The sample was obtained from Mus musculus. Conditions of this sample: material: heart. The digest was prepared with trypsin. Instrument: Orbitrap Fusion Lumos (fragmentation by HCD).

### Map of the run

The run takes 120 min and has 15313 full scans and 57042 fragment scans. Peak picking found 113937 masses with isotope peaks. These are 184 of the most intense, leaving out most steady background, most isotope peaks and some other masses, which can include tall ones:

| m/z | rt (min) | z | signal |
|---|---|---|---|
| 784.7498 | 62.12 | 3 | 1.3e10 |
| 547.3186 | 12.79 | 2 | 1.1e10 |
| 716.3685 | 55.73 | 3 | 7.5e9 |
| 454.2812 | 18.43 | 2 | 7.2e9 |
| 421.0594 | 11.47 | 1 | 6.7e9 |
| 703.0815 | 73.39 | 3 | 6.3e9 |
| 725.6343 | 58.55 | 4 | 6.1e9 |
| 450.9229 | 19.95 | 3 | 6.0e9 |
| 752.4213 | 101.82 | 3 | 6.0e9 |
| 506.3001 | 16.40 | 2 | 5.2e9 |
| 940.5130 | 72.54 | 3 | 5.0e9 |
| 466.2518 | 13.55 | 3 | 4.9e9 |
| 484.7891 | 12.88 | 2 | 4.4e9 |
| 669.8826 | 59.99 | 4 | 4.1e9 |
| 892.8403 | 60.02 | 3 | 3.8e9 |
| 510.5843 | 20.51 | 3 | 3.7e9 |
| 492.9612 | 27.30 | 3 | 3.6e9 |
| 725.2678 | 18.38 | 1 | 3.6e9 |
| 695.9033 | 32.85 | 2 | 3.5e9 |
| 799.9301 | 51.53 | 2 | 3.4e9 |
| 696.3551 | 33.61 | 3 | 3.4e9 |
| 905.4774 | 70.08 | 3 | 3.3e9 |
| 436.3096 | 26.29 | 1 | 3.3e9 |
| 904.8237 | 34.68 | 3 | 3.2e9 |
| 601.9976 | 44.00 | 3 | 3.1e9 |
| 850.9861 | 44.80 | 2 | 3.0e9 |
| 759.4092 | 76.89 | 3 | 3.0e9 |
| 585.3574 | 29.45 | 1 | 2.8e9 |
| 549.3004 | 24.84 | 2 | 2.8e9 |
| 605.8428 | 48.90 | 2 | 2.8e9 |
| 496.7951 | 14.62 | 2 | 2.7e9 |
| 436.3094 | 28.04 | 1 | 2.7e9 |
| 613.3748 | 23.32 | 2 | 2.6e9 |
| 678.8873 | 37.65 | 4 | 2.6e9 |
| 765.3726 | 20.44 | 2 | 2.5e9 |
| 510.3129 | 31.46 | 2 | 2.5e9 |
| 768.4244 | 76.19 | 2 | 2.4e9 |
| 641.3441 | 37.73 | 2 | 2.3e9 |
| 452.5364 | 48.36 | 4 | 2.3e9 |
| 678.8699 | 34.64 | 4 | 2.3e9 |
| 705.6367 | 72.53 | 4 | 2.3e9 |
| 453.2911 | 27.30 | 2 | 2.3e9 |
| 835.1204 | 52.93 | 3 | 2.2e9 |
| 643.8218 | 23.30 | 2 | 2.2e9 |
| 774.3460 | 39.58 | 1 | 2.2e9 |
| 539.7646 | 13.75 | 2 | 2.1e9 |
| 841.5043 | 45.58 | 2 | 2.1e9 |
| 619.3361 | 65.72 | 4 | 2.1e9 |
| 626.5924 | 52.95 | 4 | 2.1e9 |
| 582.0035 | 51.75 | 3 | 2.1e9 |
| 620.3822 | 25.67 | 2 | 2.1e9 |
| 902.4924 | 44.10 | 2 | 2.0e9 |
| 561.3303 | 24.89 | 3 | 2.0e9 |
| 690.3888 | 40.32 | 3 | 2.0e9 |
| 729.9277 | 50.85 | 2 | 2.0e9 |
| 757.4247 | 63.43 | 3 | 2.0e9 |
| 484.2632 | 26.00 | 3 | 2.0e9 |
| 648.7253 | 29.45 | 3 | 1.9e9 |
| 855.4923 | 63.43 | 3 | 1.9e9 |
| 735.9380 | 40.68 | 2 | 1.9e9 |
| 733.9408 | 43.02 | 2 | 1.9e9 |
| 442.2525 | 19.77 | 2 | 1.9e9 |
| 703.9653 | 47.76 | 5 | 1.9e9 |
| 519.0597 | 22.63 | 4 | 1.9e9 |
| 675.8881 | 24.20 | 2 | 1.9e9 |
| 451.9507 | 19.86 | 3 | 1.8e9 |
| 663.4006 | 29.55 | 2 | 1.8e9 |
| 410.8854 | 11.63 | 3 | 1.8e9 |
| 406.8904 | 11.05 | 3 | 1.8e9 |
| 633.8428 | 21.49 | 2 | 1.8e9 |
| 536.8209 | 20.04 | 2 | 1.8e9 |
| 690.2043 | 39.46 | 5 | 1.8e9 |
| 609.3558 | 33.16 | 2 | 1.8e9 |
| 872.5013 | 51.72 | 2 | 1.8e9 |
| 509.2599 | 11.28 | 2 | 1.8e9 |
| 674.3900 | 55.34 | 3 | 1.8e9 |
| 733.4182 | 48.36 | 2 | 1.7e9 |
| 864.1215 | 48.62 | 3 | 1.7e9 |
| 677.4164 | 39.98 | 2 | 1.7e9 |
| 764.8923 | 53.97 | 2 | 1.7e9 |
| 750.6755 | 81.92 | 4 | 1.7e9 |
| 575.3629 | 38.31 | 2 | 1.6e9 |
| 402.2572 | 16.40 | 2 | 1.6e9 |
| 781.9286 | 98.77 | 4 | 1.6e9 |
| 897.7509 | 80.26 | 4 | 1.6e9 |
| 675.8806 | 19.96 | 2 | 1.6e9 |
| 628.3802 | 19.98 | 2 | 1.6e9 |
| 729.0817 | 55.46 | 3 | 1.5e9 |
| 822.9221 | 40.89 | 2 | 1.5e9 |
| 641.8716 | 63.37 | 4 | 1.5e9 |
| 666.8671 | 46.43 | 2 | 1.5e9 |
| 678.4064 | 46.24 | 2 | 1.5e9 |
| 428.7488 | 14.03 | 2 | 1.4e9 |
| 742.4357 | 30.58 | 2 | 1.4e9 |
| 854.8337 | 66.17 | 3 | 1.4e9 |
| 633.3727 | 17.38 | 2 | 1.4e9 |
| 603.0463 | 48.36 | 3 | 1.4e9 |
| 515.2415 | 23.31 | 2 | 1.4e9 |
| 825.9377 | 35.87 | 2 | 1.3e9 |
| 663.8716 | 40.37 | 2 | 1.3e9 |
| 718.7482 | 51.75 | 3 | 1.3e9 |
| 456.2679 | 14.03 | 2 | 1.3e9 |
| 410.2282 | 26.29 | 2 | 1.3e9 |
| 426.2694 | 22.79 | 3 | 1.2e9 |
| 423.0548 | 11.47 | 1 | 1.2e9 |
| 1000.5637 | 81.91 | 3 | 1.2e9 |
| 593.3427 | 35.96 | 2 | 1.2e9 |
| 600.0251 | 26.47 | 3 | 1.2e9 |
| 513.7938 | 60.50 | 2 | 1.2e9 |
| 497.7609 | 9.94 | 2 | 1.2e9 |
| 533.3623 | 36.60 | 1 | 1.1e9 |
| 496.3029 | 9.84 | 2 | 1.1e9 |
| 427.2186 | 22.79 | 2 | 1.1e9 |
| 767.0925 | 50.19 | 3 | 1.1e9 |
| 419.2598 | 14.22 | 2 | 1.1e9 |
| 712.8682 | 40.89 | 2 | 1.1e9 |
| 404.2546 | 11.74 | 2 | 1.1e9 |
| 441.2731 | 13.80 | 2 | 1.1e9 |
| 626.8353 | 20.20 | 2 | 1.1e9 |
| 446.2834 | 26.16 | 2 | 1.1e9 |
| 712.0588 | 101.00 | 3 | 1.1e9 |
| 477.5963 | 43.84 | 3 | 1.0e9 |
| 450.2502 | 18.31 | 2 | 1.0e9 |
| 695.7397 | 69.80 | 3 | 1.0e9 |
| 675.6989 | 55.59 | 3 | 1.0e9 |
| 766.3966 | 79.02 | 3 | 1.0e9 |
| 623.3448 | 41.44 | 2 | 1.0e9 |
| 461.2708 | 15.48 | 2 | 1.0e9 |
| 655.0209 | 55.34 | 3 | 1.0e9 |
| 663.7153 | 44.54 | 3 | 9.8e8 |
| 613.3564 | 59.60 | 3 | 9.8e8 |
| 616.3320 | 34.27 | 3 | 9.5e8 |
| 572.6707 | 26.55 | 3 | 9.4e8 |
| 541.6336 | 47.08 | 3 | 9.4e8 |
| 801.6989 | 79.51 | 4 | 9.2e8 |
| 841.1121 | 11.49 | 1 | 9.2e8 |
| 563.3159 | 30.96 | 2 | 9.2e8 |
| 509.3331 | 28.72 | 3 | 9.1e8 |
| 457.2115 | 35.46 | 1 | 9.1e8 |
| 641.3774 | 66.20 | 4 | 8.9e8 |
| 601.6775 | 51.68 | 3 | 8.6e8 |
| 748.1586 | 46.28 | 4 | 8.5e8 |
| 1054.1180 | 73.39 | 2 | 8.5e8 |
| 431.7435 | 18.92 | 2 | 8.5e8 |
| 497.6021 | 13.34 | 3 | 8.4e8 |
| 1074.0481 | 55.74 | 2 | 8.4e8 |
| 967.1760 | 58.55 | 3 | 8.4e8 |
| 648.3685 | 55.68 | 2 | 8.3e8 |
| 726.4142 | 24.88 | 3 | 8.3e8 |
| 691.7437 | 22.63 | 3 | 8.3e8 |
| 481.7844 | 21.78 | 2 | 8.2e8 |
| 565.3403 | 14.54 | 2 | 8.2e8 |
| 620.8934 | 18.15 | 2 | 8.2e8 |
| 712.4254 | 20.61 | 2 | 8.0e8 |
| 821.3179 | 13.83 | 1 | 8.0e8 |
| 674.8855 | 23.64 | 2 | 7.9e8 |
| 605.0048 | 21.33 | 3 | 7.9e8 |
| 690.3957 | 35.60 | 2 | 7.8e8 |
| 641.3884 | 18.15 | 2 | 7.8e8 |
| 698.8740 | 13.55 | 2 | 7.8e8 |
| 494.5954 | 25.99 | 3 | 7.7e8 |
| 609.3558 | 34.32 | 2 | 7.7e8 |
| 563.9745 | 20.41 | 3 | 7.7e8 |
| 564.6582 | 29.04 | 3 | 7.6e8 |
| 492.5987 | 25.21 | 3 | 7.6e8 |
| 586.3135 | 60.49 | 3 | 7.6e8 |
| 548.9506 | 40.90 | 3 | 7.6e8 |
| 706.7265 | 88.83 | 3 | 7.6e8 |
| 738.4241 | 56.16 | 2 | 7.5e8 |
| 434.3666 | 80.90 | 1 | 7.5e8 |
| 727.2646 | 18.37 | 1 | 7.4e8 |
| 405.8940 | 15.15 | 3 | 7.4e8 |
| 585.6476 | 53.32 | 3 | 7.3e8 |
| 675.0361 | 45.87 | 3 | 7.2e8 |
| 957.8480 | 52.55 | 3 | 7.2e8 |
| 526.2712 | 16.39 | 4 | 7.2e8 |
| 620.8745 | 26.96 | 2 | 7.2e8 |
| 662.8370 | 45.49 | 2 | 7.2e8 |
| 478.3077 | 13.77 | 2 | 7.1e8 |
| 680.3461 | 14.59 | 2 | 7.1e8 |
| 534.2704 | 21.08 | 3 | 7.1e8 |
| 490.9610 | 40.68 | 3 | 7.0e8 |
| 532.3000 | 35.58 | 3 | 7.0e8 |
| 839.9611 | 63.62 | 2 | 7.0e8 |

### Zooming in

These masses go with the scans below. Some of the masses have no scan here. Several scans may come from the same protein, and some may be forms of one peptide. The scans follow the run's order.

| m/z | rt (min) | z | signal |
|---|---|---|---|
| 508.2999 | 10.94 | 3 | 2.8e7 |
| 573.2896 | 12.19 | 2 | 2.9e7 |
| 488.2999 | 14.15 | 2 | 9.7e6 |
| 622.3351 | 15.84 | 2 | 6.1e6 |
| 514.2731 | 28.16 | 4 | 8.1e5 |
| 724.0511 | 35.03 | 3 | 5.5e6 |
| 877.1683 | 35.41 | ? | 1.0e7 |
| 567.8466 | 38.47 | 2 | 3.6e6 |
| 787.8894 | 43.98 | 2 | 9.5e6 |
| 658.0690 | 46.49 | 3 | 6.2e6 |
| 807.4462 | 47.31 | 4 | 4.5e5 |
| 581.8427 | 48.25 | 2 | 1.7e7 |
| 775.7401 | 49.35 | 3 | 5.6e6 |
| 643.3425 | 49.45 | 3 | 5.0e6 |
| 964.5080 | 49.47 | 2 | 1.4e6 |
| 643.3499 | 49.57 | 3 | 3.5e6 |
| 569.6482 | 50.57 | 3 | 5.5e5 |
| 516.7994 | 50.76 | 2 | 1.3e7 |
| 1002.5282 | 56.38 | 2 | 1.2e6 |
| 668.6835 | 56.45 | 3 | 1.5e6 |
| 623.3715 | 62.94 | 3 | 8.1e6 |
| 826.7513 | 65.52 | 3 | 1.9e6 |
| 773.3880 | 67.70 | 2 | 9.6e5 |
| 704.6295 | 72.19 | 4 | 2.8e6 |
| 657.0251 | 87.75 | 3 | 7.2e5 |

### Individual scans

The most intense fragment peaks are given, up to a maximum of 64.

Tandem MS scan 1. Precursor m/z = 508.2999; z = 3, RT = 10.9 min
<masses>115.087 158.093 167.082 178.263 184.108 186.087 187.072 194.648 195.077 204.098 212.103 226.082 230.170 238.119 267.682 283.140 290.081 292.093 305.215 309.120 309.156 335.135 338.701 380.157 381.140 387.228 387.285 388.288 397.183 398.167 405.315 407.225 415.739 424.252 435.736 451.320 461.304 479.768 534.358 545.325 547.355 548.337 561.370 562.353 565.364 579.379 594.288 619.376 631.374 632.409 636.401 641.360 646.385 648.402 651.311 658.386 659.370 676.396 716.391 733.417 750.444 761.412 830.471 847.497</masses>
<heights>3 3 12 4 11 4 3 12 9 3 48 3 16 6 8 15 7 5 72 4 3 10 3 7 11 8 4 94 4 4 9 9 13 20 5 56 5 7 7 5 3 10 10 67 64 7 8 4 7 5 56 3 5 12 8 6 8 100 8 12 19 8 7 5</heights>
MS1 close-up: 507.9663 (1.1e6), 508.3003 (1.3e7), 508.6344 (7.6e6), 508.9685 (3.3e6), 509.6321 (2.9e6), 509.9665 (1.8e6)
Suggested sequence: unknown

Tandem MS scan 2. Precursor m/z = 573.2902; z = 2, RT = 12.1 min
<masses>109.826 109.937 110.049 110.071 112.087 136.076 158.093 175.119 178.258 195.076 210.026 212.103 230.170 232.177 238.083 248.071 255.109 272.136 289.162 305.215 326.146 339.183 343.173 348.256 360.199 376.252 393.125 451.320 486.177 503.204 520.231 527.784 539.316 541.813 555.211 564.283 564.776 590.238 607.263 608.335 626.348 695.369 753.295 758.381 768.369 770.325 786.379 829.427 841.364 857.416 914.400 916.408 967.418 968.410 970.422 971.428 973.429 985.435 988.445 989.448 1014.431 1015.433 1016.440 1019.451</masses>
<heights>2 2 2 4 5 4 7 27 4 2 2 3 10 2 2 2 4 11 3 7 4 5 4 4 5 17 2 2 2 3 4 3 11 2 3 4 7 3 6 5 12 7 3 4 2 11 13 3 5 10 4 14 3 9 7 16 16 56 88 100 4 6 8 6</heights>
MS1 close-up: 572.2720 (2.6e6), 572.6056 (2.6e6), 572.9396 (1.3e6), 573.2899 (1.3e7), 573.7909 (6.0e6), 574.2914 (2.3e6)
Suggested sequence: [+304.2071]-AYSC[+57.0215]ANR, 99%
Protein: Collagen alpha-1(XV) chain (Col15a1, O35206)
Peak assignments: y1 at 175.119, b1 at 376.252, b4 at 786.379, b3 at 626.348, y2-NH3 at 272.136, b2 at 539.316, y6 at 770.325, b5 at 857.416, y1-NH3 at 158.093, prec-NH3²⁺ at 564.776, cleaved tag at 305.215, y5 at 607.263, y3 at 360.199, imm. R-NH3 at 112.087, b3-H2O at 608.335, imm. Y at 136.076, prec-H2O²⁺ at 564.283, a1 at 348.256, y4 at 520.231, a4 at 758.381, y3-NH3 at 343.173, y2 at 289.162, y4-NH3 at 503.204, a5 at 829.427, y5-NH3 at 590.238, y6-NH3 at 753.295, b4-H2O at 768.369

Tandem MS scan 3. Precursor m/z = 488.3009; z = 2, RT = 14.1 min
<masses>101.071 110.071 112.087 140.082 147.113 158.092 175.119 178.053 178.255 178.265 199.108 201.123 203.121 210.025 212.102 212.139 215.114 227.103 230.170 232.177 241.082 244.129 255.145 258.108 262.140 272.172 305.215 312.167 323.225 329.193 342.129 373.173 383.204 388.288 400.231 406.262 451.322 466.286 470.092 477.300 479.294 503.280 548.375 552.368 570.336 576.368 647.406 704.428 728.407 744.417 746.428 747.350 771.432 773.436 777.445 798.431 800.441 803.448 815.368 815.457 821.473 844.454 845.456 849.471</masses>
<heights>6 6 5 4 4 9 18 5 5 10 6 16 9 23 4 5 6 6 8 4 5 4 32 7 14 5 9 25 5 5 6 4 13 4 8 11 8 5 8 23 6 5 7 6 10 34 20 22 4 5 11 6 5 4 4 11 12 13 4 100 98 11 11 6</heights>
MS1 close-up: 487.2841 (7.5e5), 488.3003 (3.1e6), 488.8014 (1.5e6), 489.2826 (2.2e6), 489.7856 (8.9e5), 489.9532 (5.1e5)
Suggested sequence: [+304.2071]-TAVAGPR, 99%
Protein: Tensin-1 (Tns1, E9Q0S6)
Peak assignments: b3 at 576.368, y2-NH3 at 255.145, y3-NH3 at 312.167, b2 at 477.300, b5 at 704.428, b4 at 647.406, y1 at 175.119, y4-NH3 at 383.204, b1 at 406.262, y6 at 570.336, cleaved tag at 305.215, y1-NH3 at 158.092, y4 at 400.231, a3 at 548.375, prec-H2O²⁺ at 479.294, y3 at 329.193, imm. R-NH3 at 112.087, y2 at 272.172

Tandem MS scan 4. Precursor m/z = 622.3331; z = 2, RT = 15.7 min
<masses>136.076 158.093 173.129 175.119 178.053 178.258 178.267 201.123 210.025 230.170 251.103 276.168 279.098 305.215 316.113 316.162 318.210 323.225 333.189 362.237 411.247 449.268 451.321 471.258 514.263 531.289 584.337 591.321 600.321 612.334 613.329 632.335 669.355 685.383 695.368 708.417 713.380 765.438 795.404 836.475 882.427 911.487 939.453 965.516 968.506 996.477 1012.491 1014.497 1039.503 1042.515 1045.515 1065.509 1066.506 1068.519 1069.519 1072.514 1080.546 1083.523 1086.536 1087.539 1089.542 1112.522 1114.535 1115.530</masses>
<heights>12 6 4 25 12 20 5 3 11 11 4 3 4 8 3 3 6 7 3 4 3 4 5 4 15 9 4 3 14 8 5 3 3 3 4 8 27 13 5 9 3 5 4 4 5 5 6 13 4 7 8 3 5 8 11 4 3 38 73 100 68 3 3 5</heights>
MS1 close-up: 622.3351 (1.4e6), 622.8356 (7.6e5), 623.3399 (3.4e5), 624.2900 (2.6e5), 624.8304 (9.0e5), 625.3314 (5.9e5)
Suggested sequence: [+304.2071]-GSYTPTGTR, 99%
Protein: Delta-sarcoglycan (Sgcd, P82347)
Peak assignments: b4 at 713.380, y1 at 175.119, y5-NH3 at 514.263, imm. Y at 136.076, y5 at 531.289, cleaved tag at 305.215, b3 at 612.334, y1-NH3 at 158.093, prec-H2O²⁺ at 613.329, b7 at 968.506, y7 at 795.404, b6 at 911.487, b4-H2O at 695.368, a3 at 584.337, b2 at 449.268, b1 at 362.237, a4 at 685.383, y3-NH3 at 316.162, y2 at 276.168, y8 at 882.427, y3 at 333.189, y6 at 632.335

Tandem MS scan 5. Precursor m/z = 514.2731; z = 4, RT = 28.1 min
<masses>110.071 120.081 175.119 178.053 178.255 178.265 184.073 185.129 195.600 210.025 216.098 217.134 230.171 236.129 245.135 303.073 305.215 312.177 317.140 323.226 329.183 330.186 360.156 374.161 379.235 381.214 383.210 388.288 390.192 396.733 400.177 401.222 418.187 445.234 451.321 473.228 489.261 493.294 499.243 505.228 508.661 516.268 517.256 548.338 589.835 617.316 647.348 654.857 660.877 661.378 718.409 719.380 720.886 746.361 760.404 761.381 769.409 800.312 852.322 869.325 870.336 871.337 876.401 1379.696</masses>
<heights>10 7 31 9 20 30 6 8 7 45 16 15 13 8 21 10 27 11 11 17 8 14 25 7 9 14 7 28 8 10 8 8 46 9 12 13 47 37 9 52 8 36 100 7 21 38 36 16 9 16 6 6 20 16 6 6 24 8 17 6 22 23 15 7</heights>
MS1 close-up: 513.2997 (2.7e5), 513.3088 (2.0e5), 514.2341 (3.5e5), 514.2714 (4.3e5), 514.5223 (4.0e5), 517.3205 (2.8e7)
Suggested sequence: RC[+57.0215]TVPFDK[+304.2071]ETGFHR, 99%
Protein: SRA stem-loop-interacting RNA-binding protein, mitochondrial (Slirp, Q9D8T7)
Peak assignments: b4 at 517.256, a4 at 489.261, b3 at 418.187, y5 at 617.316, y8²⁺ at 647.348, y4 at 516.268, y1 at 175.119, cleaved tag at 305.215, int(PFD) at 360.156, y10²⁺ at 769.409, y7²⁺ at 589.835, y9²⁺ at 720.886, y6 at 746.361, b8²⁺ at 654.857, b7 at 876.401, y2 at 312.177, b2 at 317.140, imm. H at 110.071, b4-H2O at 499.243, a3 at 390.192, b3-H2O at 400.177, int(DK[+304.2071]) at 548.338, imm. F at 120.081, b6 at 761.381, y10-H2O²⁺ at 760.404, b9²⁺ at 719.380

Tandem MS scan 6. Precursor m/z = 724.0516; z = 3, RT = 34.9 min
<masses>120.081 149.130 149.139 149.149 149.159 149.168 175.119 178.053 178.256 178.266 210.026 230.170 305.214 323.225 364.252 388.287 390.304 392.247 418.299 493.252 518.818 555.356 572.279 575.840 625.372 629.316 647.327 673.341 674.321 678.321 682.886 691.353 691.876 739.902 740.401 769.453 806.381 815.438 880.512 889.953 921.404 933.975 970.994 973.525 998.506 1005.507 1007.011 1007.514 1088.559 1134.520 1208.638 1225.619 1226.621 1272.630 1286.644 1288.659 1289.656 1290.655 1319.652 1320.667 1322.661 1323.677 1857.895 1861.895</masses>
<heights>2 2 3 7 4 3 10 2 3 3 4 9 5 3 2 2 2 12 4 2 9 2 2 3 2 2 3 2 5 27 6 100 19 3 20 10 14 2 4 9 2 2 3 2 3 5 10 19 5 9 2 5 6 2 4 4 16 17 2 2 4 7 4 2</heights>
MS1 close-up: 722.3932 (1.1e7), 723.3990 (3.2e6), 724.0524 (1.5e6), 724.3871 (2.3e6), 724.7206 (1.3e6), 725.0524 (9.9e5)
Suggested sequence: [+304.2071]-SPK[+304.2071]DNVDDPTGNFR, 99%
Protein: Vesicular integral-membrane protein VIP36 (Lman2, Q9DBH5)
Peak assignments: y6 at 691.353, b8²⁺ at 740.401, y7 at 806.381, b1 at 392.247, y1 at 175.119, y10 at 1134.520, y13²⁺ at 889.953, b4²⁺ at 518.818, b7²⁺ at 682.886, cleaved tag at 305.214, y6-NH3 at 674.321, b5²⁺ at 575.840, y6-H2O at 673.341, b6²⁺ at 625.372, y8 at 921.404, int(PK[+304.2071]DNVD) at 973.525, a1 at 364.252, y4 at 493.252, imm. F at 120.081

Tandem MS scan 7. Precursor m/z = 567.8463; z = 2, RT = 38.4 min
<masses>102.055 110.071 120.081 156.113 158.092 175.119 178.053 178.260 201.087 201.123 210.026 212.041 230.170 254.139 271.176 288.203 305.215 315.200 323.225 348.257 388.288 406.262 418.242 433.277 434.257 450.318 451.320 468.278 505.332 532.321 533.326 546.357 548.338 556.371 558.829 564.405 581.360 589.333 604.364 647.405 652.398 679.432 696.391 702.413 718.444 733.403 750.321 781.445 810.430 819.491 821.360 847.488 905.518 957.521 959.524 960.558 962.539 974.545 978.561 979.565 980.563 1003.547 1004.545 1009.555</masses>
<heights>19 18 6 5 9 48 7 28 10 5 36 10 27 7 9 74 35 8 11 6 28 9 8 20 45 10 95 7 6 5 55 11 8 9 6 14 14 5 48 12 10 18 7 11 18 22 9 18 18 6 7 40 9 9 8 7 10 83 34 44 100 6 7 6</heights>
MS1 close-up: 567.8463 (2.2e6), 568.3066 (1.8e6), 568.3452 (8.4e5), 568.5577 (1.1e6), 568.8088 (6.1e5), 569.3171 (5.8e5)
Suggested sequence: [+304.2071]-QLTAELR, 80%; or something unlisted, 20%
Protein: Trafficking kinesin-binding protein 1 (Trak1, Q6PD31), if the peptide is right
Peak assignments: y2 at 288.203, y1 at 175.119, b5 at 847.488, cleaved tag at 305.215, b1 at 433.277, imm. E at 102.055, b4 at 718.444, b3 at 647.405, y6 at 702.413, b2 at 546.357, y1-NH3 at 158.092, y2-NH3 at 271.176, b6 at 960.558, prec-H2O²⁺ at 558.829, a5 at 819.491, y5 at 589.333

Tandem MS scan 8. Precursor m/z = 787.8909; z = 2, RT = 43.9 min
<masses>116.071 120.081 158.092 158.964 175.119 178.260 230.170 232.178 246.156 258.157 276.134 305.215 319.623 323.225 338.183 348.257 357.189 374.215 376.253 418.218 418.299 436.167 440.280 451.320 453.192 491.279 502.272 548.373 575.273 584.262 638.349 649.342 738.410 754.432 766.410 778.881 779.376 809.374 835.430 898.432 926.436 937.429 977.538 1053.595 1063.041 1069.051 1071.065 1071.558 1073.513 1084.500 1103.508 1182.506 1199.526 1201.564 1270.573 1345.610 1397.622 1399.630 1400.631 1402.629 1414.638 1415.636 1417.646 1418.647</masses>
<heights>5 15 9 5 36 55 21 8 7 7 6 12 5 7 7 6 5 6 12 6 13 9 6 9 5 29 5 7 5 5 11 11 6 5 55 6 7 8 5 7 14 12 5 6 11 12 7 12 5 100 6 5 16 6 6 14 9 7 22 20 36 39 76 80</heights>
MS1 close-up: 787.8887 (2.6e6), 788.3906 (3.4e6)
Suggested sequence: [+304.2071]-ADFQC[+57.0215]FQQAR, 99%
Protein: Collagen alpha-1(XV) chain (Col15a1, O35206) (or a close relative)
Peak assignments: y8 at 1084.500, b4 at 766.410, y1 at 175.119, b2 at 491.279, y9 at 1199.526, imm. F at 120.081, b5 at 926.436, y7 at 937.429, b1 at 376.253, cleaved tag at 305.215, b3 at 638.349, y5 at 649.342, y1-NH3 at 158.092, int(FQC[+57.0215]) at 436.167, y6 at 809.374, y2 at 246.156, prec-NH3²⁺ at 779.376, prec-H2O²⁺ at 778.881, b7 at 1201.564, int(FQ) at 276.134, y3 at 374.215, a4 at 738.410, a1 at 348.257, y3-NH3 at 357.189, y4 at 502.272, y9-NH3 at 1182.506, b6 at 1073.513

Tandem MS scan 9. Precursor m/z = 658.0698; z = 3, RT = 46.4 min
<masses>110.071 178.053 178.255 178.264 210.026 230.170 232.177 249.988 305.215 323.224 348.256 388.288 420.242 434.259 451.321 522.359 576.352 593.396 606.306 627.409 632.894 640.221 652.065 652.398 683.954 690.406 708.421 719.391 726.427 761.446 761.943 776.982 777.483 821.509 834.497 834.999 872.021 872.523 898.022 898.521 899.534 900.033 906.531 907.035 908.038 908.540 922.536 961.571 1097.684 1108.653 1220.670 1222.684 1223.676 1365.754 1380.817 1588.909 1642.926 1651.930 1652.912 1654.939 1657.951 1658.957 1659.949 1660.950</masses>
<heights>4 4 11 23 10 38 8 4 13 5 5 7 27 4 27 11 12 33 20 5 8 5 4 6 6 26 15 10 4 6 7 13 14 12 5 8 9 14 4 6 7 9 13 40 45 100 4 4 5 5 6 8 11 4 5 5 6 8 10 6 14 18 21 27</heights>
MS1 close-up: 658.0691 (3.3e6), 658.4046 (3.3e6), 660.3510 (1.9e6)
Suggested sequence: [+304.2071]-DGEIK[+304.2071]LDAAK[+304.2071], 99%
Protein: Delta-sarcoglycan (Sgcd, P82347)
Peak assignments: y3 at 593.396, y1 at 451.321, b1 at 420.242, b7²⁺ at 690.406, b3 at 606.306, y4 at 708.421, y9²⁺ isotope at 777.483, cleaved tag at 305.215, y9²⁺ at 776.982, y5 at 821.509, b5²⁺ at 576.352, y2 at 522.359, b4 at 719.391, b6²⁺ at 632.894, b9²⁺ isotope at 761.943, prec-NH3³⁺ at 652.398, b9²⁺ at 761.446, y7²⁺ at 683.954, y6²⁺ at 627.409, prec-H2O³⁺ at 652.065

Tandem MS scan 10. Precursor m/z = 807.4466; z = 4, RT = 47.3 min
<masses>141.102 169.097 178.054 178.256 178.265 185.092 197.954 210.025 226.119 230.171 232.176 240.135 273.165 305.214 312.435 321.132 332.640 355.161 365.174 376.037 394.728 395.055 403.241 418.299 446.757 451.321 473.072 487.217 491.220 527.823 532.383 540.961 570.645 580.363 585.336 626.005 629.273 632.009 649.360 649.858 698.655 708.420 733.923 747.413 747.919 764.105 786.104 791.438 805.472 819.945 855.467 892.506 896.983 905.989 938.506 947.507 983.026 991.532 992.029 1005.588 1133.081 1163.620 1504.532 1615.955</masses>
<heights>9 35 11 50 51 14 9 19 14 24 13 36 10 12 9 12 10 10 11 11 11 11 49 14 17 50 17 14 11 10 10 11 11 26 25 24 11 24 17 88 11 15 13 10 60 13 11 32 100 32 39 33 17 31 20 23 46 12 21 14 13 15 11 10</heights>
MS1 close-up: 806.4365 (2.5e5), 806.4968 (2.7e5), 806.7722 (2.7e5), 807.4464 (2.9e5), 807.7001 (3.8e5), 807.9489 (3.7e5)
Suggested sequence: [+304.2071]-TDK[+304.2071]TDEPVSGATTAPAALSPQEK[+304.2071], 99%
Protein: Tensin-1 (Tns1, E9Q0S6)
Peak assignments: y4 at 805.472, b6²⁺ at 649.858, b8²⁺ at 747.919, y1 at 451.321, y4²⁺ at 403.241, b14-H2O²⁺ at 983.026, b11²⁺ at 855.467, int(APA) at 240.135, int(AP) at 169.097, y5 at 892.506, b10²⁺ at 819.945, b9²⁺ at 791.438, b12²⁺ at 905.989, y2 at 580.363, b5²⁺ at 585.336, b13-H2O²⁺ at 947.507, b14²⁺ at 992.029, b12-H2O²⁺ at 896.983, y5²⁺ at 446.757, y3 at 708.420, int(PQ) at 226.119, int(SP) at 185.092, y6 at 1005.588, cleaved tag at 305.214, y4-NH3²⁺ at 394.728, b4²⁺ at 527.823, int(PQE) at 355.161, int(AP-CO) at 141.102

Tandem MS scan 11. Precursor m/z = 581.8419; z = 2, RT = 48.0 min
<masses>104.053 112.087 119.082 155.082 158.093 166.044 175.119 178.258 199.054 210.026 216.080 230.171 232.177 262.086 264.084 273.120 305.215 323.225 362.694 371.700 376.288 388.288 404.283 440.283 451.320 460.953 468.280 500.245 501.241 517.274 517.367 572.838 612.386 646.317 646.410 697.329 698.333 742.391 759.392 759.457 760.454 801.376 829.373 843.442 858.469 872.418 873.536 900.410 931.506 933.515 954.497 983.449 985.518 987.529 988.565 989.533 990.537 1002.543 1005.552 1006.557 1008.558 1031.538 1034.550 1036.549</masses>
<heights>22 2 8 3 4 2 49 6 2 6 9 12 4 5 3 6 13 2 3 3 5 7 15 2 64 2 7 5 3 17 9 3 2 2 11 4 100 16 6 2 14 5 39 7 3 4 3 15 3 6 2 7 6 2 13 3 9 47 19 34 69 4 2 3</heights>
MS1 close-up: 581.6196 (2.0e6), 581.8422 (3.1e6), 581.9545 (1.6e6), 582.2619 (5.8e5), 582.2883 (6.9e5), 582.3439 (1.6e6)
Suggested sequence: [+304.2071]-VLENLDR, 99%
Protein: BRI3-binding protein (Bri3bp, Q8BXV2)
Peak assignments: y1 at 175.119, y4 at 517.274, b1 at 404.283, b4 at 760.454, b6 at 988.565, cleaved tag at 305.215, b3 at 646.410, b2 at 517.367, y2-NH3 at 273.120, a1 at 376.288, y4-NH3 at 500.245, y1-NH3 at 158.093, prec-H2O²⁺ at 572.838, b5 at 873.536, imm. R-NH3 at 112.087, y5 at 646.317

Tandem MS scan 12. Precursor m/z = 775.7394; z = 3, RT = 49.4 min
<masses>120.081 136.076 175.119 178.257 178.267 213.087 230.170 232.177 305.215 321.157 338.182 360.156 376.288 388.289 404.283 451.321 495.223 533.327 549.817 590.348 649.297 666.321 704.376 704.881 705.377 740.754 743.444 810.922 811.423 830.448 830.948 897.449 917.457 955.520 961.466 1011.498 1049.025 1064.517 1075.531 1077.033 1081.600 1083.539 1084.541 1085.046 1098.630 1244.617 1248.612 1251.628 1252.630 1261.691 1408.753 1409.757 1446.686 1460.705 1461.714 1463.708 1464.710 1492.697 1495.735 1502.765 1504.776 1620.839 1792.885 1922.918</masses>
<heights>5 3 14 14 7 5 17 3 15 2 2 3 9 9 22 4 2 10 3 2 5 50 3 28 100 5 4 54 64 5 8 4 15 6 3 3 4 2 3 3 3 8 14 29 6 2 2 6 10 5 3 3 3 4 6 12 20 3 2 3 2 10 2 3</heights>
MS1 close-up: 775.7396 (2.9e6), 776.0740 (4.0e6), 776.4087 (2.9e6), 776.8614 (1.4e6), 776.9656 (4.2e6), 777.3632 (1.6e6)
Suggested sequence: [+304.2071]-VEGDPDFYK[+304.2071]PGSSYR, 99%
Protein: Spondin-1 (Spon1, Q8VCC9)
Peak assignments: b4 at 705.377, y11²⁺ isotope at 811.423, y11²⁺ at 810.922, y6 at 666.321, y9²⁺ at 704.881, b1 at 404.283, b6 at 917.457, cleaved tag at 305.215, y1 at 175.119, y11 at 1620.839, b2 at 533.327, a1 at 376.288, b9²⁺ isotope at 830.948, y7 at 1098.630, int(PDFYK[+304.2071]) at 955.520, b9²⁺ at 830.448, y6-NH3 at 649.297, imm. F at 120.081, y8 at 1261.691, int(DP) at 213.087, int(FYK[+304.2071]) at 743.444, y7-NH3 at 1081.600, y14²⁺ at 961.466, imm. Y at 136.076, y9 isotope at 1409.757, y7²⁺ at 549.817, y9 at 1408.753, int(PDF) at 360.156, y2-NH3 at 321.157, y4-NH3 at 495.223, b7 at 1064.517, b3 at 590.348, y13 at 1792.885, y2 at 338.182

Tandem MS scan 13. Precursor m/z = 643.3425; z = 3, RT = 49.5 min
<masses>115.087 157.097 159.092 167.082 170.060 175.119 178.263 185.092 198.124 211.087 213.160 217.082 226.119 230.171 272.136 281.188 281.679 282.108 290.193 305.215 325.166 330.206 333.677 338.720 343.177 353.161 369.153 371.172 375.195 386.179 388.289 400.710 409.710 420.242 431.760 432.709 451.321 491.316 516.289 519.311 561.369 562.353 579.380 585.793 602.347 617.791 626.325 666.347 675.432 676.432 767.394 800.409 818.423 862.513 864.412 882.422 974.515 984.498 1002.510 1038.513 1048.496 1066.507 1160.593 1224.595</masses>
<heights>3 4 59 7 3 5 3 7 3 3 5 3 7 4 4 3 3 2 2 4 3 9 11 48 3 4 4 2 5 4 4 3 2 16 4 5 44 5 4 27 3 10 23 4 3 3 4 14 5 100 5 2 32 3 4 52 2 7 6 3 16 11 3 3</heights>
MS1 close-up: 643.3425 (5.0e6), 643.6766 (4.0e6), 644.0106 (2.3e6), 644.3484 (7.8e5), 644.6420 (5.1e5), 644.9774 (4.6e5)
Suggested sequence: [+304.2071]-DVM[+15.9949]TDPSWPQK[+304.2071], 99%
Protein: Collagen alpha-1(XV) chain (Col15a1, O35206)
Peak assignments: y3 at 676.432, imm. W at 159.092, b5 at 882.422, y3²⁺ at 338.720, y1 at 451.321, b5-CH4SO at 818.423, b2 at 519.311, y2 at 579.380, b7-H2O at 1048.496, b1 at 420.242, b3 at 666.347, b7 at 1066.507, y2-NH3 at 562.353, y3-NH3²⁺ at 330.206, int(PQ) at 226.119, int(PS-H2O) at 167.082, int(PS) at 185.092, b7-CH4SO at 1002.510, a2 at 491.316, b4 at 767.394, int(PS-CO) at 157.097, cleaved tag at 305.215, int(PSW-H2O) at 353.161, b5-H2O at 864.412, y4²⁺ at 431.760, b3-CH4SO at 602.347, y2-NH3²⁺ at 281.679, y2-H2O at 561.369, y4 at 862.513, int(PQ-CO) at 198.124, a7 at 1038.513, int(TD) at 217.082, int(PSW) at 371.172, y2²⁺ at 290.193

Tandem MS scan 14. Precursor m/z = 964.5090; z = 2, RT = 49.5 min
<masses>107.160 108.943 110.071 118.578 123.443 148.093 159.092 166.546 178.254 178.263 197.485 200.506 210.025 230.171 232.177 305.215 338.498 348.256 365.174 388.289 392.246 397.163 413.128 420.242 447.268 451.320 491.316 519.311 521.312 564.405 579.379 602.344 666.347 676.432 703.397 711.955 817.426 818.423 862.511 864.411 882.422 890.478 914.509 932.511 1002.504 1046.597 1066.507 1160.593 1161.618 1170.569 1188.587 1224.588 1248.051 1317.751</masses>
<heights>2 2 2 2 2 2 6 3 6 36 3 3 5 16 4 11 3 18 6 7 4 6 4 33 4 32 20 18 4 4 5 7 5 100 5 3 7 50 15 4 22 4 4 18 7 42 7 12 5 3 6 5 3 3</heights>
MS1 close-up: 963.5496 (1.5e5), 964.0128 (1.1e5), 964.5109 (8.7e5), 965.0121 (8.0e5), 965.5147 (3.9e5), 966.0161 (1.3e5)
Same neutral mass as scan 13, at another charge and at about the same time. The peaks in common include that scan's b2, b3, b5, b7, y1, y2, y3 and y4.
Suggested sequence: [+304.2071]-DVM[+15.9949]TDPSWPQK[+304.2071], 99%
Protein: Collagen alpha-1(XV) chain (Col15a1, O35206)
Peak assignments: y3 at 676.432, b5-CH4SO at 818.423, y6 at 1046.597, b1 at 420.242, y1 at 451.320, b5 at 882.422, a2 at 491.316, b2 at 519.311, y5-NH3 at 932.511, y4 at 862.511, cleaved tag at 305.215, b3-CH4SO at 602.344, b7-CH4SO at 1002.504, b7 at 1066.507, b8-CH4SO at 1188.587, imm. W at 159.092, y7 at 1161.618, b3 at 666.347, b4-CH4SO at 703.397, y2 at 579.379, b5-H2O at 864.411, a1 at 392.246

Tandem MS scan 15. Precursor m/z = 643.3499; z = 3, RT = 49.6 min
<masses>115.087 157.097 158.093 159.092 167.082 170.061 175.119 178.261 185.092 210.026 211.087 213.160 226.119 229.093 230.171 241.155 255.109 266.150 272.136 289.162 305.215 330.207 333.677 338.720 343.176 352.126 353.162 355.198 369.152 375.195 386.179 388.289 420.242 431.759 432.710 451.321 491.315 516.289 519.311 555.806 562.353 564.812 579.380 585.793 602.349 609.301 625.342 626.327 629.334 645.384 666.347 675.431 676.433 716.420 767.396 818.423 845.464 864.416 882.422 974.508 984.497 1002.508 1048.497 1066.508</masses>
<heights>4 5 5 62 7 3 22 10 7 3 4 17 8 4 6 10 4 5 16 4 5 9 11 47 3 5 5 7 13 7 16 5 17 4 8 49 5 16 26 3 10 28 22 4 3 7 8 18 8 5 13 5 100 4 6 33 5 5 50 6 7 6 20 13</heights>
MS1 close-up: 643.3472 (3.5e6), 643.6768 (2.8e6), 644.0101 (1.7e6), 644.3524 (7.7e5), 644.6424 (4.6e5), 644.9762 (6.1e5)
The same precursor as scan 13 and at about the same time. The peaks in common include scan 13's b4, b5, b7, y1, y2, y3, y3²⁺ and y4²⁺.
Suggested sequence: [+304.2071]-DVM[+15.9949]TDPSWPQK[+304.2071], 90%
Protein: Collagen alpha-1(XV) chain (Col15a1, O35206)
Peak assignments: y3 at 676.433, imm. W at 159.092, b5 at 882.422, y1 at 451.321, y3²⁺ at 338.720, b5-CH4SO at 818.423, b2 at 519.311, y2 at 579.380, b7-H2O at 1048.497, b1 at 420.242, b7 at 1066.508, b3 at 666.347, y2-NH3 at 562.353, y3-NH3²⁺ at 330.207, int(PQ) at 226.119, int(PS-H2O) at 167.082, int(PS) at 185.092, b4 at 767.396, b7-CH4SO at 1002.508, cleaved tag at 305.215, int(PS-CO) at 157.097, a2 at 491.315, b5-H2O at 864.416, y4²⁺ at 431.759, b3-CH4SO at 602.349

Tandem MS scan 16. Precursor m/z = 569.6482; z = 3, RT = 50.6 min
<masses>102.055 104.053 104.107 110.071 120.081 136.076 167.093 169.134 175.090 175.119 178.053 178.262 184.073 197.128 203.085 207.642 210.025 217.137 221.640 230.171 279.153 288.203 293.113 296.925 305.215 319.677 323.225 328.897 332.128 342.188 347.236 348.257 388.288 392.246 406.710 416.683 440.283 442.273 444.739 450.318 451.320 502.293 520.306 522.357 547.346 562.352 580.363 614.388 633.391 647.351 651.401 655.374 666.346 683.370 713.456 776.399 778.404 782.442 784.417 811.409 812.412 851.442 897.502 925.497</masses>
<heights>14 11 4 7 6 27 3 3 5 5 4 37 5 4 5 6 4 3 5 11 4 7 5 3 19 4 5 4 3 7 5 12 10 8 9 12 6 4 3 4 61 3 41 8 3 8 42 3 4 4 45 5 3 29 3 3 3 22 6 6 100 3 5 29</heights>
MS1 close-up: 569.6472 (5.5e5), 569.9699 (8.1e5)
Suggested sequence: [+304.2071]-SQYEIMAEK[+304.2071], 99%
Protein: Keratin, type I cytoskeletal 19 (Krt19, P19001) (or a close relative)
Peak assignments: b4 at 812.412, y1 at 451.320, y3 at 651.401, y2 at 580.363, b2 at 520.306, b5 at 925.497, b3 at 683.370, imm. Y at 136.076, y4 at 782.442, cleaved tag at 305.215, imm. E at 102.055, imm. M at 104.053, y2-H2O at 562.352, b1 at 392.246, a4 at 784.417, a5 at 897.502, a3 at 655.374, int(MA-CO) at 175.090, int(YE) at 293.113, int(MA) at 203.085, y3-H2O at 633.391, b3-NH3 at 666.346, int(MAE) at 332.128, b2-H2O at 502.293

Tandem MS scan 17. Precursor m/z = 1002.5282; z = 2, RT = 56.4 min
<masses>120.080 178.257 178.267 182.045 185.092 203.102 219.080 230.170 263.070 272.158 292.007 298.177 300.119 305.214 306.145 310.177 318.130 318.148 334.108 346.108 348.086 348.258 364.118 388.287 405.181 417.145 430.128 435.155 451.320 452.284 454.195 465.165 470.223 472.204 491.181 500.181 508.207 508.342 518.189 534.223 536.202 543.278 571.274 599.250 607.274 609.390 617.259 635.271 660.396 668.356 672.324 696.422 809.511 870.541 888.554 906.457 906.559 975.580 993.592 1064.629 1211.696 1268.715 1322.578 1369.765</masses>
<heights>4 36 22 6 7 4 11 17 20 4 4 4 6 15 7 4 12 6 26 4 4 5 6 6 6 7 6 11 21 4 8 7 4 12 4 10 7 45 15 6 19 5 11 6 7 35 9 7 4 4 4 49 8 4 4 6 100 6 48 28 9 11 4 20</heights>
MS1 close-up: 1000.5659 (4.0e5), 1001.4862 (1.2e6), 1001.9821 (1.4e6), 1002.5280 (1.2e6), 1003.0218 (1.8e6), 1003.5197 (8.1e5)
Suggested sequence: TTDM[+15.9949]AVTGFASPLSTGK[+304.2071], 90%
Protein: Collagen alpha-1(XV) chain (Col15a1, O35206)
Peak assignments: y6 at 906.559, y4 at 696.422, y7 at 993.592, y2 at 508.342, y3 at 609.390, y8 at 1064.629, int(DM[+15.9949]A) at 334.108, y1 at 451.320, int(DM[+15.9949]) at 263.070, y11 at 1369.765, b5 at 536.202, b5-H2O at 518.189, cleaved tag at 305.214, b5-CH4SO at 472.204, b3 at 318.130, int(TDM[+15.9949]A) at 435.155, int(M[+15.9949]A) at 219.080, b6-CH4SO at 571.274, y10 at 1268.715, y9 at 1211.696, b6-H2O at 617.259, y5 at 809.511, b2-H2O at 185.092, a5 at 508.207, b6 at 635.271, int(TGF) at 306.145, b4 at 465.165, a6 at 607.274, int(TDM[+15.9949]) at 364.118, int(M[+15.9949]AV) at 318.148, y7-H2O at 975.580, b3-H2O at 300.119, int(TDM[+15.9949]-H2O) at 346.108, y6-H2O at 888.554, int(SPL) at 298.177, b7-CH4SO at 672.324, int(AVT) at 272.158, imm. F at 120.080, b2 at 203.102

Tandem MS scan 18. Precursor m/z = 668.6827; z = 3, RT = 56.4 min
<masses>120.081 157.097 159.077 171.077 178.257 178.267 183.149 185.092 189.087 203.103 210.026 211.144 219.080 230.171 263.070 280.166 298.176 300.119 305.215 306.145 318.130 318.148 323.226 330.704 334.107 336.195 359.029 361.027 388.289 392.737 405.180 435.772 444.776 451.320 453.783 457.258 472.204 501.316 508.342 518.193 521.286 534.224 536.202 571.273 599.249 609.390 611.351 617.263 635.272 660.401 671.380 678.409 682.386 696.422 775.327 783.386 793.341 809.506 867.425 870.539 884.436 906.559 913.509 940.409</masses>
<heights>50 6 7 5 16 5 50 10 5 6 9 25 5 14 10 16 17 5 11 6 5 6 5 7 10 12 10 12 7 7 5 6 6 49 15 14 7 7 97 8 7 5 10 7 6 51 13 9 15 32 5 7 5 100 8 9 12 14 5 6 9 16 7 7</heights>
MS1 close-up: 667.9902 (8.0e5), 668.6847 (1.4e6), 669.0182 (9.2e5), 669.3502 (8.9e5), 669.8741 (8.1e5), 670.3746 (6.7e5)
Same neutral mass as scan 17, in a different charge state and at about the same time. Recurring here: that scan's b5, b6, y1, y2, y3, y4, y5 and y6.
Suggested sequence: TTDM[+15.9949]AVTGFASPLSTGK[+304.2071], 99%
Protein: Collagen alpha-1(XV) chain (Col15a1, O35206)
Peak assignments: y4 at 696.422, y2 at 508.342, y3 at 609.390, int(PL-CO) at 183.149, imm. F at 120.081, y1 at 451.320, int(PL) at 211.144, int(SPL) at 298.176, y6 at 906.559, int(SPL-H2O) at 280.166, b6 at 635.272, y6²⁺ at 453.783, y5 at 809.506, b8 at 793.341, cleaved tag at 305.215, int(DM[+15.9949]) at 263.070, b2-H2O at 185.092, int(DM[+15.9949]A) at 334.107, b5 at 536.202, b6-H2O at 617.263, b5-H2O at 518.193, b8-H2O at 775.327, y4-H2O at 678.409, int(TG) at 159.077, b9 at 940.409, b5-CH4SO at 472.204, b6-CH4SO at 571.273, y6-H2O²⁺ at 444.776, int(M[+15.9949]AV) at 318.148, int(TGF) at 306.145, b2 at 203.103, b3 at 318.130, int(M[+15.9949]A) at 219.080, int(ST-H2O) at 171.077, int(ST) at 189.087, b3-H2O at 300.119

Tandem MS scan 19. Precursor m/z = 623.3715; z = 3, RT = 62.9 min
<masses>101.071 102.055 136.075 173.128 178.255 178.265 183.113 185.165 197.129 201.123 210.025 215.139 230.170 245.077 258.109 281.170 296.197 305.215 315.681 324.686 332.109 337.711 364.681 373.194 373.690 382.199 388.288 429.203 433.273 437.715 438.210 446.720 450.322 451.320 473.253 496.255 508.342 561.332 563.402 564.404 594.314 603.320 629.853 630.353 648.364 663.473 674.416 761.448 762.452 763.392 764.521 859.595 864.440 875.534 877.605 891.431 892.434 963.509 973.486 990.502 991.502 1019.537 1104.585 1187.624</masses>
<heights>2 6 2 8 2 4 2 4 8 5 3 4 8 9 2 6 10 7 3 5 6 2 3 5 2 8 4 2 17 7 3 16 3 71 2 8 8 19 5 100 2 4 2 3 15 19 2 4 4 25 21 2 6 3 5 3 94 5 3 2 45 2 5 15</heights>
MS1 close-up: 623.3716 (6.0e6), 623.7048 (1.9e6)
Suggested sequence: [+304.2071]-QQSDEVLTVIK[+304.2071], 99%
Protein: Spondin-1 (Spon1, Q8VCC9)
Peak assignments: y2 at 564.404, b5 at 892.434, y1 at 451.320, b6 at 991.502, b4 at 763.392, y4 at 764.521, b2 at 561.332, y3 at 663.473, b1 at 433.273, b3 at 648.364, b8-H2O at 1187.624, int(DE) at 245.077, int(LT-H2O) at 197.129, int(TV-CO) at 173.128, cleaved tag at 305.215, imm. E at 102.055, a5 at 864.440, int(SDE) at 332.109, y5 at 877.605, b7 at 1104.585, int(TV) at 201.123, a6 at 963.509, int(LT) at 215.139, b3-H2O at 630.353, b6-H2O at 973.486, int(TV-H2O) at 183.113, imm. Q at 101.071, y5-H2O at 859.595

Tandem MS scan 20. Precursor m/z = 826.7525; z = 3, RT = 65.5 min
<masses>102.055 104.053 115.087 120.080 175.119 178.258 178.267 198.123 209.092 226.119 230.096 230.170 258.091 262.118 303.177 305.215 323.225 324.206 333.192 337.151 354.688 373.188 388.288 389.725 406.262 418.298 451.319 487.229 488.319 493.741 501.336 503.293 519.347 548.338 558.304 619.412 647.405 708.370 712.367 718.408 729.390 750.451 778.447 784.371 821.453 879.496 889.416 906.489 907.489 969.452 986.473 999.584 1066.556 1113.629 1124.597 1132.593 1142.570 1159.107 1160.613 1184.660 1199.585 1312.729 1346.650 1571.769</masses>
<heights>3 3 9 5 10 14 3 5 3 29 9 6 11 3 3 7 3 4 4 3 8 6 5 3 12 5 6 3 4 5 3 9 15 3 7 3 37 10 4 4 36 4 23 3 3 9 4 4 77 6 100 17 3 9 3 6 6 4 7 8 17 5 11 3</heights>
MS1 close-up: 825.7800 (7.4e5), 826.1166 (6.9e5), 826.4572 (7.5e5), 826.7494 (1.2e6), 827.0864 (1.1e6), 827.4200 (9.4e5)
Suggested sequence: [+304.2071]-TIQMEPQFGGVPC[+57.0215]PETVQR, 99%
Protein: Spondin-1 (Spon1, Q8VCC9)
Peak assignments: y8 at 986.473, b5 at 907.489, b3 at 647.405, y6 at 729.390, int(PQ) at 226.119, b4 at 778.447, y11 at 1199.585, b2 at 519.347, b1 at 406.262, int(PC[+57.0215]) at 258.091, y12 at 1346.650, y1 at 175.119, int(PC[+57.0215]-CO) at 230.096, a5 at 879.496, y4 at 503.293, cleaved tag at 305.215, y8-NH3 at 969.452, b7 at 1132.593, y10 at 1142.570, int(IQM) at 373.188, int(PQ-CO) at 198.123, imm. F at 120.080, y8²⁺ at 493.741, y6-NH3 at 712.367, a4 at 750.451, y7 at 889.416, y14 at 1571.769, a3 at 619.412, int(PQFGG) at 487.229, y2 at 303.177, imm. M at 104.053, imm. E at 102.055, b2-H2O at 501.336, int(FGG) at 262.118

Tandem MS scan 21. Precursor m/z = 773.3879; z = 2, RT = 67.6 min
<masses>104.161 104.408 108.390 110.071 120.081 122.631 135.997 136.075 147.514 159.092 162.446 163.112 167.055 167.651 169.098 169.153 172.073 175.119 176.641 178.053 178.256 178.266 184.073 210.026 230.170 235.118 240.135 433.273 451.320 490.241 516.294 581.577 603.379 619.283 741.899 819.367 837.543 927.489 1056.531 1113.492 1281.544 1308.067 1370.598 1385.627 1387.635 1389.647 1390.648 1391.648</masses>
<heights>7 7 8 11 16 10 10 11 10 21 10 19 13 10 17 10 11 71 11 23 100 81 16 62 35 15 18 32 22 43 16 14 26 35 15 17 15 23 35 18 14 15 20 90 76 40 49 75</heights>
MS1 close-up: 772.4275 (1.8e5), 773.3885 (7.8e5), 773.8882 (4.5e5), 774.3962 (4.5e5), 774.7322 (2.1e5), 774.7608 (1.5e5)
Suggested sequence: [+304.2071]-QFFAEEWER, 99%
Protein: Trafficking protein, kinesin binding 2 (Trak2, Q6P9N8)
Peak assignments: y1 at 175.119, y3 at 490.241, y4 at 619.283, b6 at 1056.531, b1 at 433.273, b5 at 927.489, imm. W at 159.092, y8 at 1113.492, y6 at 819.367, imm. F at 120.081

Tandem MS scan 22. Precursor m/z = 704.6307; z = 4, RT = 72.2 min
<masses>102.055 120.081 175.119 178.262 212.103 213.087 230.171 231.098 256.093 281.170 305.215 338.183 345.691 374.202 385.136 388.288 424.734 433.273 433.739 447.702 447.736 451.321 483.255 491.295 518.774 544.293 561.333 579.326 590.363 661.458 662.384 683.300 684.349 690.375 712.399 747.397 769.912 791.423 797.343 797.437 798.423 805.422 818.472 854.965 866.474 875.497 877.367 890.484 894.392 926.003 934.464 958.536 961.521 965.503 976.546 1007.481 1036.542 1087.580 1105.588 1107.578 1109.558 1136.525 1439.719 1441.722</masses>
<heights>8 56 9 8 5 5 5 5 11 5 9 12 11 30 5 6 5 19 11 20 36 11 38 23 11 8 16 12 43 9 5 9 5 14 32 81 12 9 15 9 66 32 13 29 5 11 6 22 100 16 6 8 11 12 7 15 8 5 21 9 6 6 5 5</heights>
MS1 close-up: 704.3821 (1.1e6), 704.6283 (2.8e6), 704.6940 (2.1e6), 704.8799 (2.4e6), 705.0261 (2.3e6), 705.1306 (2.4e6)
Suggested sequence: [+304.2071]-QQEGFAAALGDGK[+304.2071]EPEGIFSR, 99%
Protein: Large ribosomal subunit protein bL20m (Mrpl20, Q9CQL4)
Peak assignments: b4 at 747.397, y12²⁺ at 798.423, imm. F at 120.081, y7 at 805.422, y10²⁺ at 712.399, y13²⁺ at 854.965, y14²⁺ at 890.484, b1 at 433.273, y15²⁺ at 926.003, b2 at 561.333, b3 at 690.375, y5 at 579.326, y11²⁺ at 769.912, b6 at 965.503, y16²⁺ at 961.521, b8 at 1107.578, cleaved tag at 305.215, y1 at 175.119, imm. E at 102.055, b7 at 1036.542, y8 at 934.464, a3 at 662.384

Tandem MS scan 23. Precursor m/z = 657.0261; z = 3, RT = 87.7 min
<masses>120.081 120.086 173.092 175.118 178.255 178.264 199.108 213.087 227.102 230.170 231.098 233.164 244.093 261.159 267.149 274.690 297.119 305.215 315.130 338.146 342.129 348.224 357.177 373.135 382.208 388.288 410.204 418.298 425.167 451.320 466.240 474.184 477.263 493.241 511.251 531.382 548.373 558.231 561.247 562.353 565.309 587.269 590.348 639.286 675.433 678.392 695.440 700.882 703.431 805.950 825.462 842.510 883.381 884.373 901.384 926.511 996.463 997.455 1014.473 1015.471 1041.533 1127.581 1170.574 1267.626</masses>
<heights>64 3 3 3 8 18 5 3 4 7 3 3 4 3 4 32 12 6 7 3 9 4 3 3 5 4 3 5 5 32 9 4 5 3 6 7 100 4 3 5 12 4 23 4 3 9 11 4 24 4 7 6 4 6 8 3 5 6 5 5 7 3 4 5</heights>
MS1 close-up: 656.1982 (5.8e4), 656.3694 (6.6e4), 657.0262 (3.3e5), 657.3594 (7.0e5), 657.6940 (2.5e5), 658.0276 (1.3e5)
Suggested sequence: EANLTEDQILFFPK[+304.2071], 99%
Protein: Complement component C8 gamma chain (C8g, Q8VCG4)
Peak assignments: y2 at 548.373, imm. F at 120.081, y2²⁺ at 274.690, y1 at 451.320, b3-H2O at 297.119, y3 at 695.440, b8 at 901.384, b3 at 315.130, b5-H2O at 511.251, cleaved tag at 305.215, b9-NH3 at 997.455, y4 at 842.510, b9-H2O at 996.463, b9 isotope at 1015.471, b9 at 1014.473, y3²⁺ at 348.224, int(DQ) at 244.093, int(TEDQ) at 474.184, b8-H2O at 883.381, int(TE) at 231.098, int(DQI) at 357.177, int(TE-H2O) at 213.087, b4-H2O at 410.204, int(LF) at 261.159, int(EDQ) at 373.135, int(LF-CO) at 233.164, a2 at 173.092

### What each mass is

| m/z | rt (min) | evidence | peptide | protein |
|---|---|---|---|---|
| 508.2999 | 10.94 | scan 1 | unknown | - |
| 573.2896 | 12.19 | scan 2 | [+304.2071]-AYSC[+57.0215]ANR | Col15a1 |
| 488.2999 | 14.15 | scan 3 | [+304.2071]-TAVAGPR | Tns1 |
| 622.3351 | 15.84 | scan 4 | [+304.2071]-GSYTPTGTR | Sgcd |
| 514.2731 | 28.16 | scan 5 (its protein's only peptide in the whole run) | RC[+57.0215]TVPFDK[+304.2071]ETGFHR | Slirp (rests on one peptide) |
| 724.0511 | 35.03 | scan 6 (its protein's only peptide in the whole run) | [+304.2071]-SPK[+304.2071]DNVDDPTGNFR | Lman2 (rests on one peptide) |
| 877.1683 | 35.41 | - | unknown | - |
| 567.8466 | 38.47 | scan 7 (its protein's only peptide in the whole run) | [+304.2071]-QLTAELR (uncertain) | Trak1, if the peptide is right (rests on one peptide) |
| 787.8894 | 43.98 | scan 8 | [+304.2071]-ADFQC[+57.0215]FQQAR | Col15a1 (or a close relative) |
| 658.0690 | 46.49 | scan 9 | [+304.2071]-DGEIK[+304.2071]LDAAK[+304.2071] | Sgcd |
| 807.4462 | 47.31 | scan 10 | [+304.2071]-TDK[+304.2071]TDEPVSGATTAPAALSPQEK[+304.2071] | Tns1 |
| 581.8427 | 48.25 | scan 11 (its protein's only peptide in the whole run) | [+304.2071]-VLENLDR | Bri3bp (rests on one peptide) |
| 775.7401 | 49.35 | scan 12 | [+304.2071]-VEGDPDFYK[+304.2071]PGSSYR | Spon1 |
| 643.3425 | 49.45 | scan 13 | [+304.2071]-DVM[+15.9949]TDPSWPQK[+304.2071] | Col15a1 |
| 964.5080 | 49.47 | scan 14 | [+304.2071]-DVM[+15.9949]TDPSWPQK[+304.2071] | Col15a1 |
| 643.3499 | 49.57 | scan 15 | [+304.2071]-DVM[+15.9949]TDPSWPQK[+304.2071] | Col15a1 |
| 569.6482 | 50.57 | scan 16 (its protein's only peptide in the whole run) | [+304.2071]-SQYEIMAEK[+304.2071] | Krt19 (or a close relative) (rests on one peptide) |
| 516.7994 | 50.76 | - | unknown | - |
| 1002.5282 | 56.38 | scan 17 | TTDM[+15.9949]AVTGFASPLSTGK[+304.2071] | Col15a1 |
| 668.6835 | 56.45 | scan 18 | TTDM[+15.9949]AVTGFASPLSTGK[+304.2071] | Col15a1 |
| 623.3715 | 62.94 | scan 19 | [+304.2071]-QQSDEVLTVIK[+304.2071] | Spon1 |
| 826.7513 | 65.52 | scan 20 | [+304.2071]-TIQMEPQFGGVPC[+57.0215]PETVQR | Spon1 |
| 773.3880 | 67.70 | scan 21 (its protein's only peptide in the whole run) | [+304.2071]-QFFAEEWER | Trak2 (rests on one peptide) |
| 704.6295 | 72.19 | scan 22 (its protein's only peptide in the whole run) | [+304.2071]-QQEGFAAALGDGK[+304.2071]EPEGIFSR | Mrpl20 (rests on one peptide) |
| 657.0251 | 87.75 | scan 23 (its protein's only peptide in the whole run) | EANLTEDQILFFPK[+304.2071] | C8g (rests on one peptide) |

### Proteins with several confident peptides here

- Scans 2, 8, 13, 14, 15, 17 and 18: 4 peptides of Collagen alpha-1(XV) chain (Col15a1, O35206). These scans cover residues 1212-1221, 1290-1300, 1323-1339 and 1345-1351 of its 1367 residues. 1 of the peptides could also come from a close relative.
- Scans 3 and 10: 2 peptides of Tensin-1 (Tns1, E9Q0S6). These scans cover residues 586-608 and 1187-1193 of its 1888 residues.
- Scans 4 and 9: 2 peptides of Delta-sarcoglycan (Sgcd, P82347). These scans cover residues 230-239 and 248-256 of its 289 residues.
- Scans 12, 19 and 20: 3 peptides of Spondin-1 (Spon1, Q8VCC9). These scans cover residues 65-79, 274-284 and 694-712 of its 807 residues.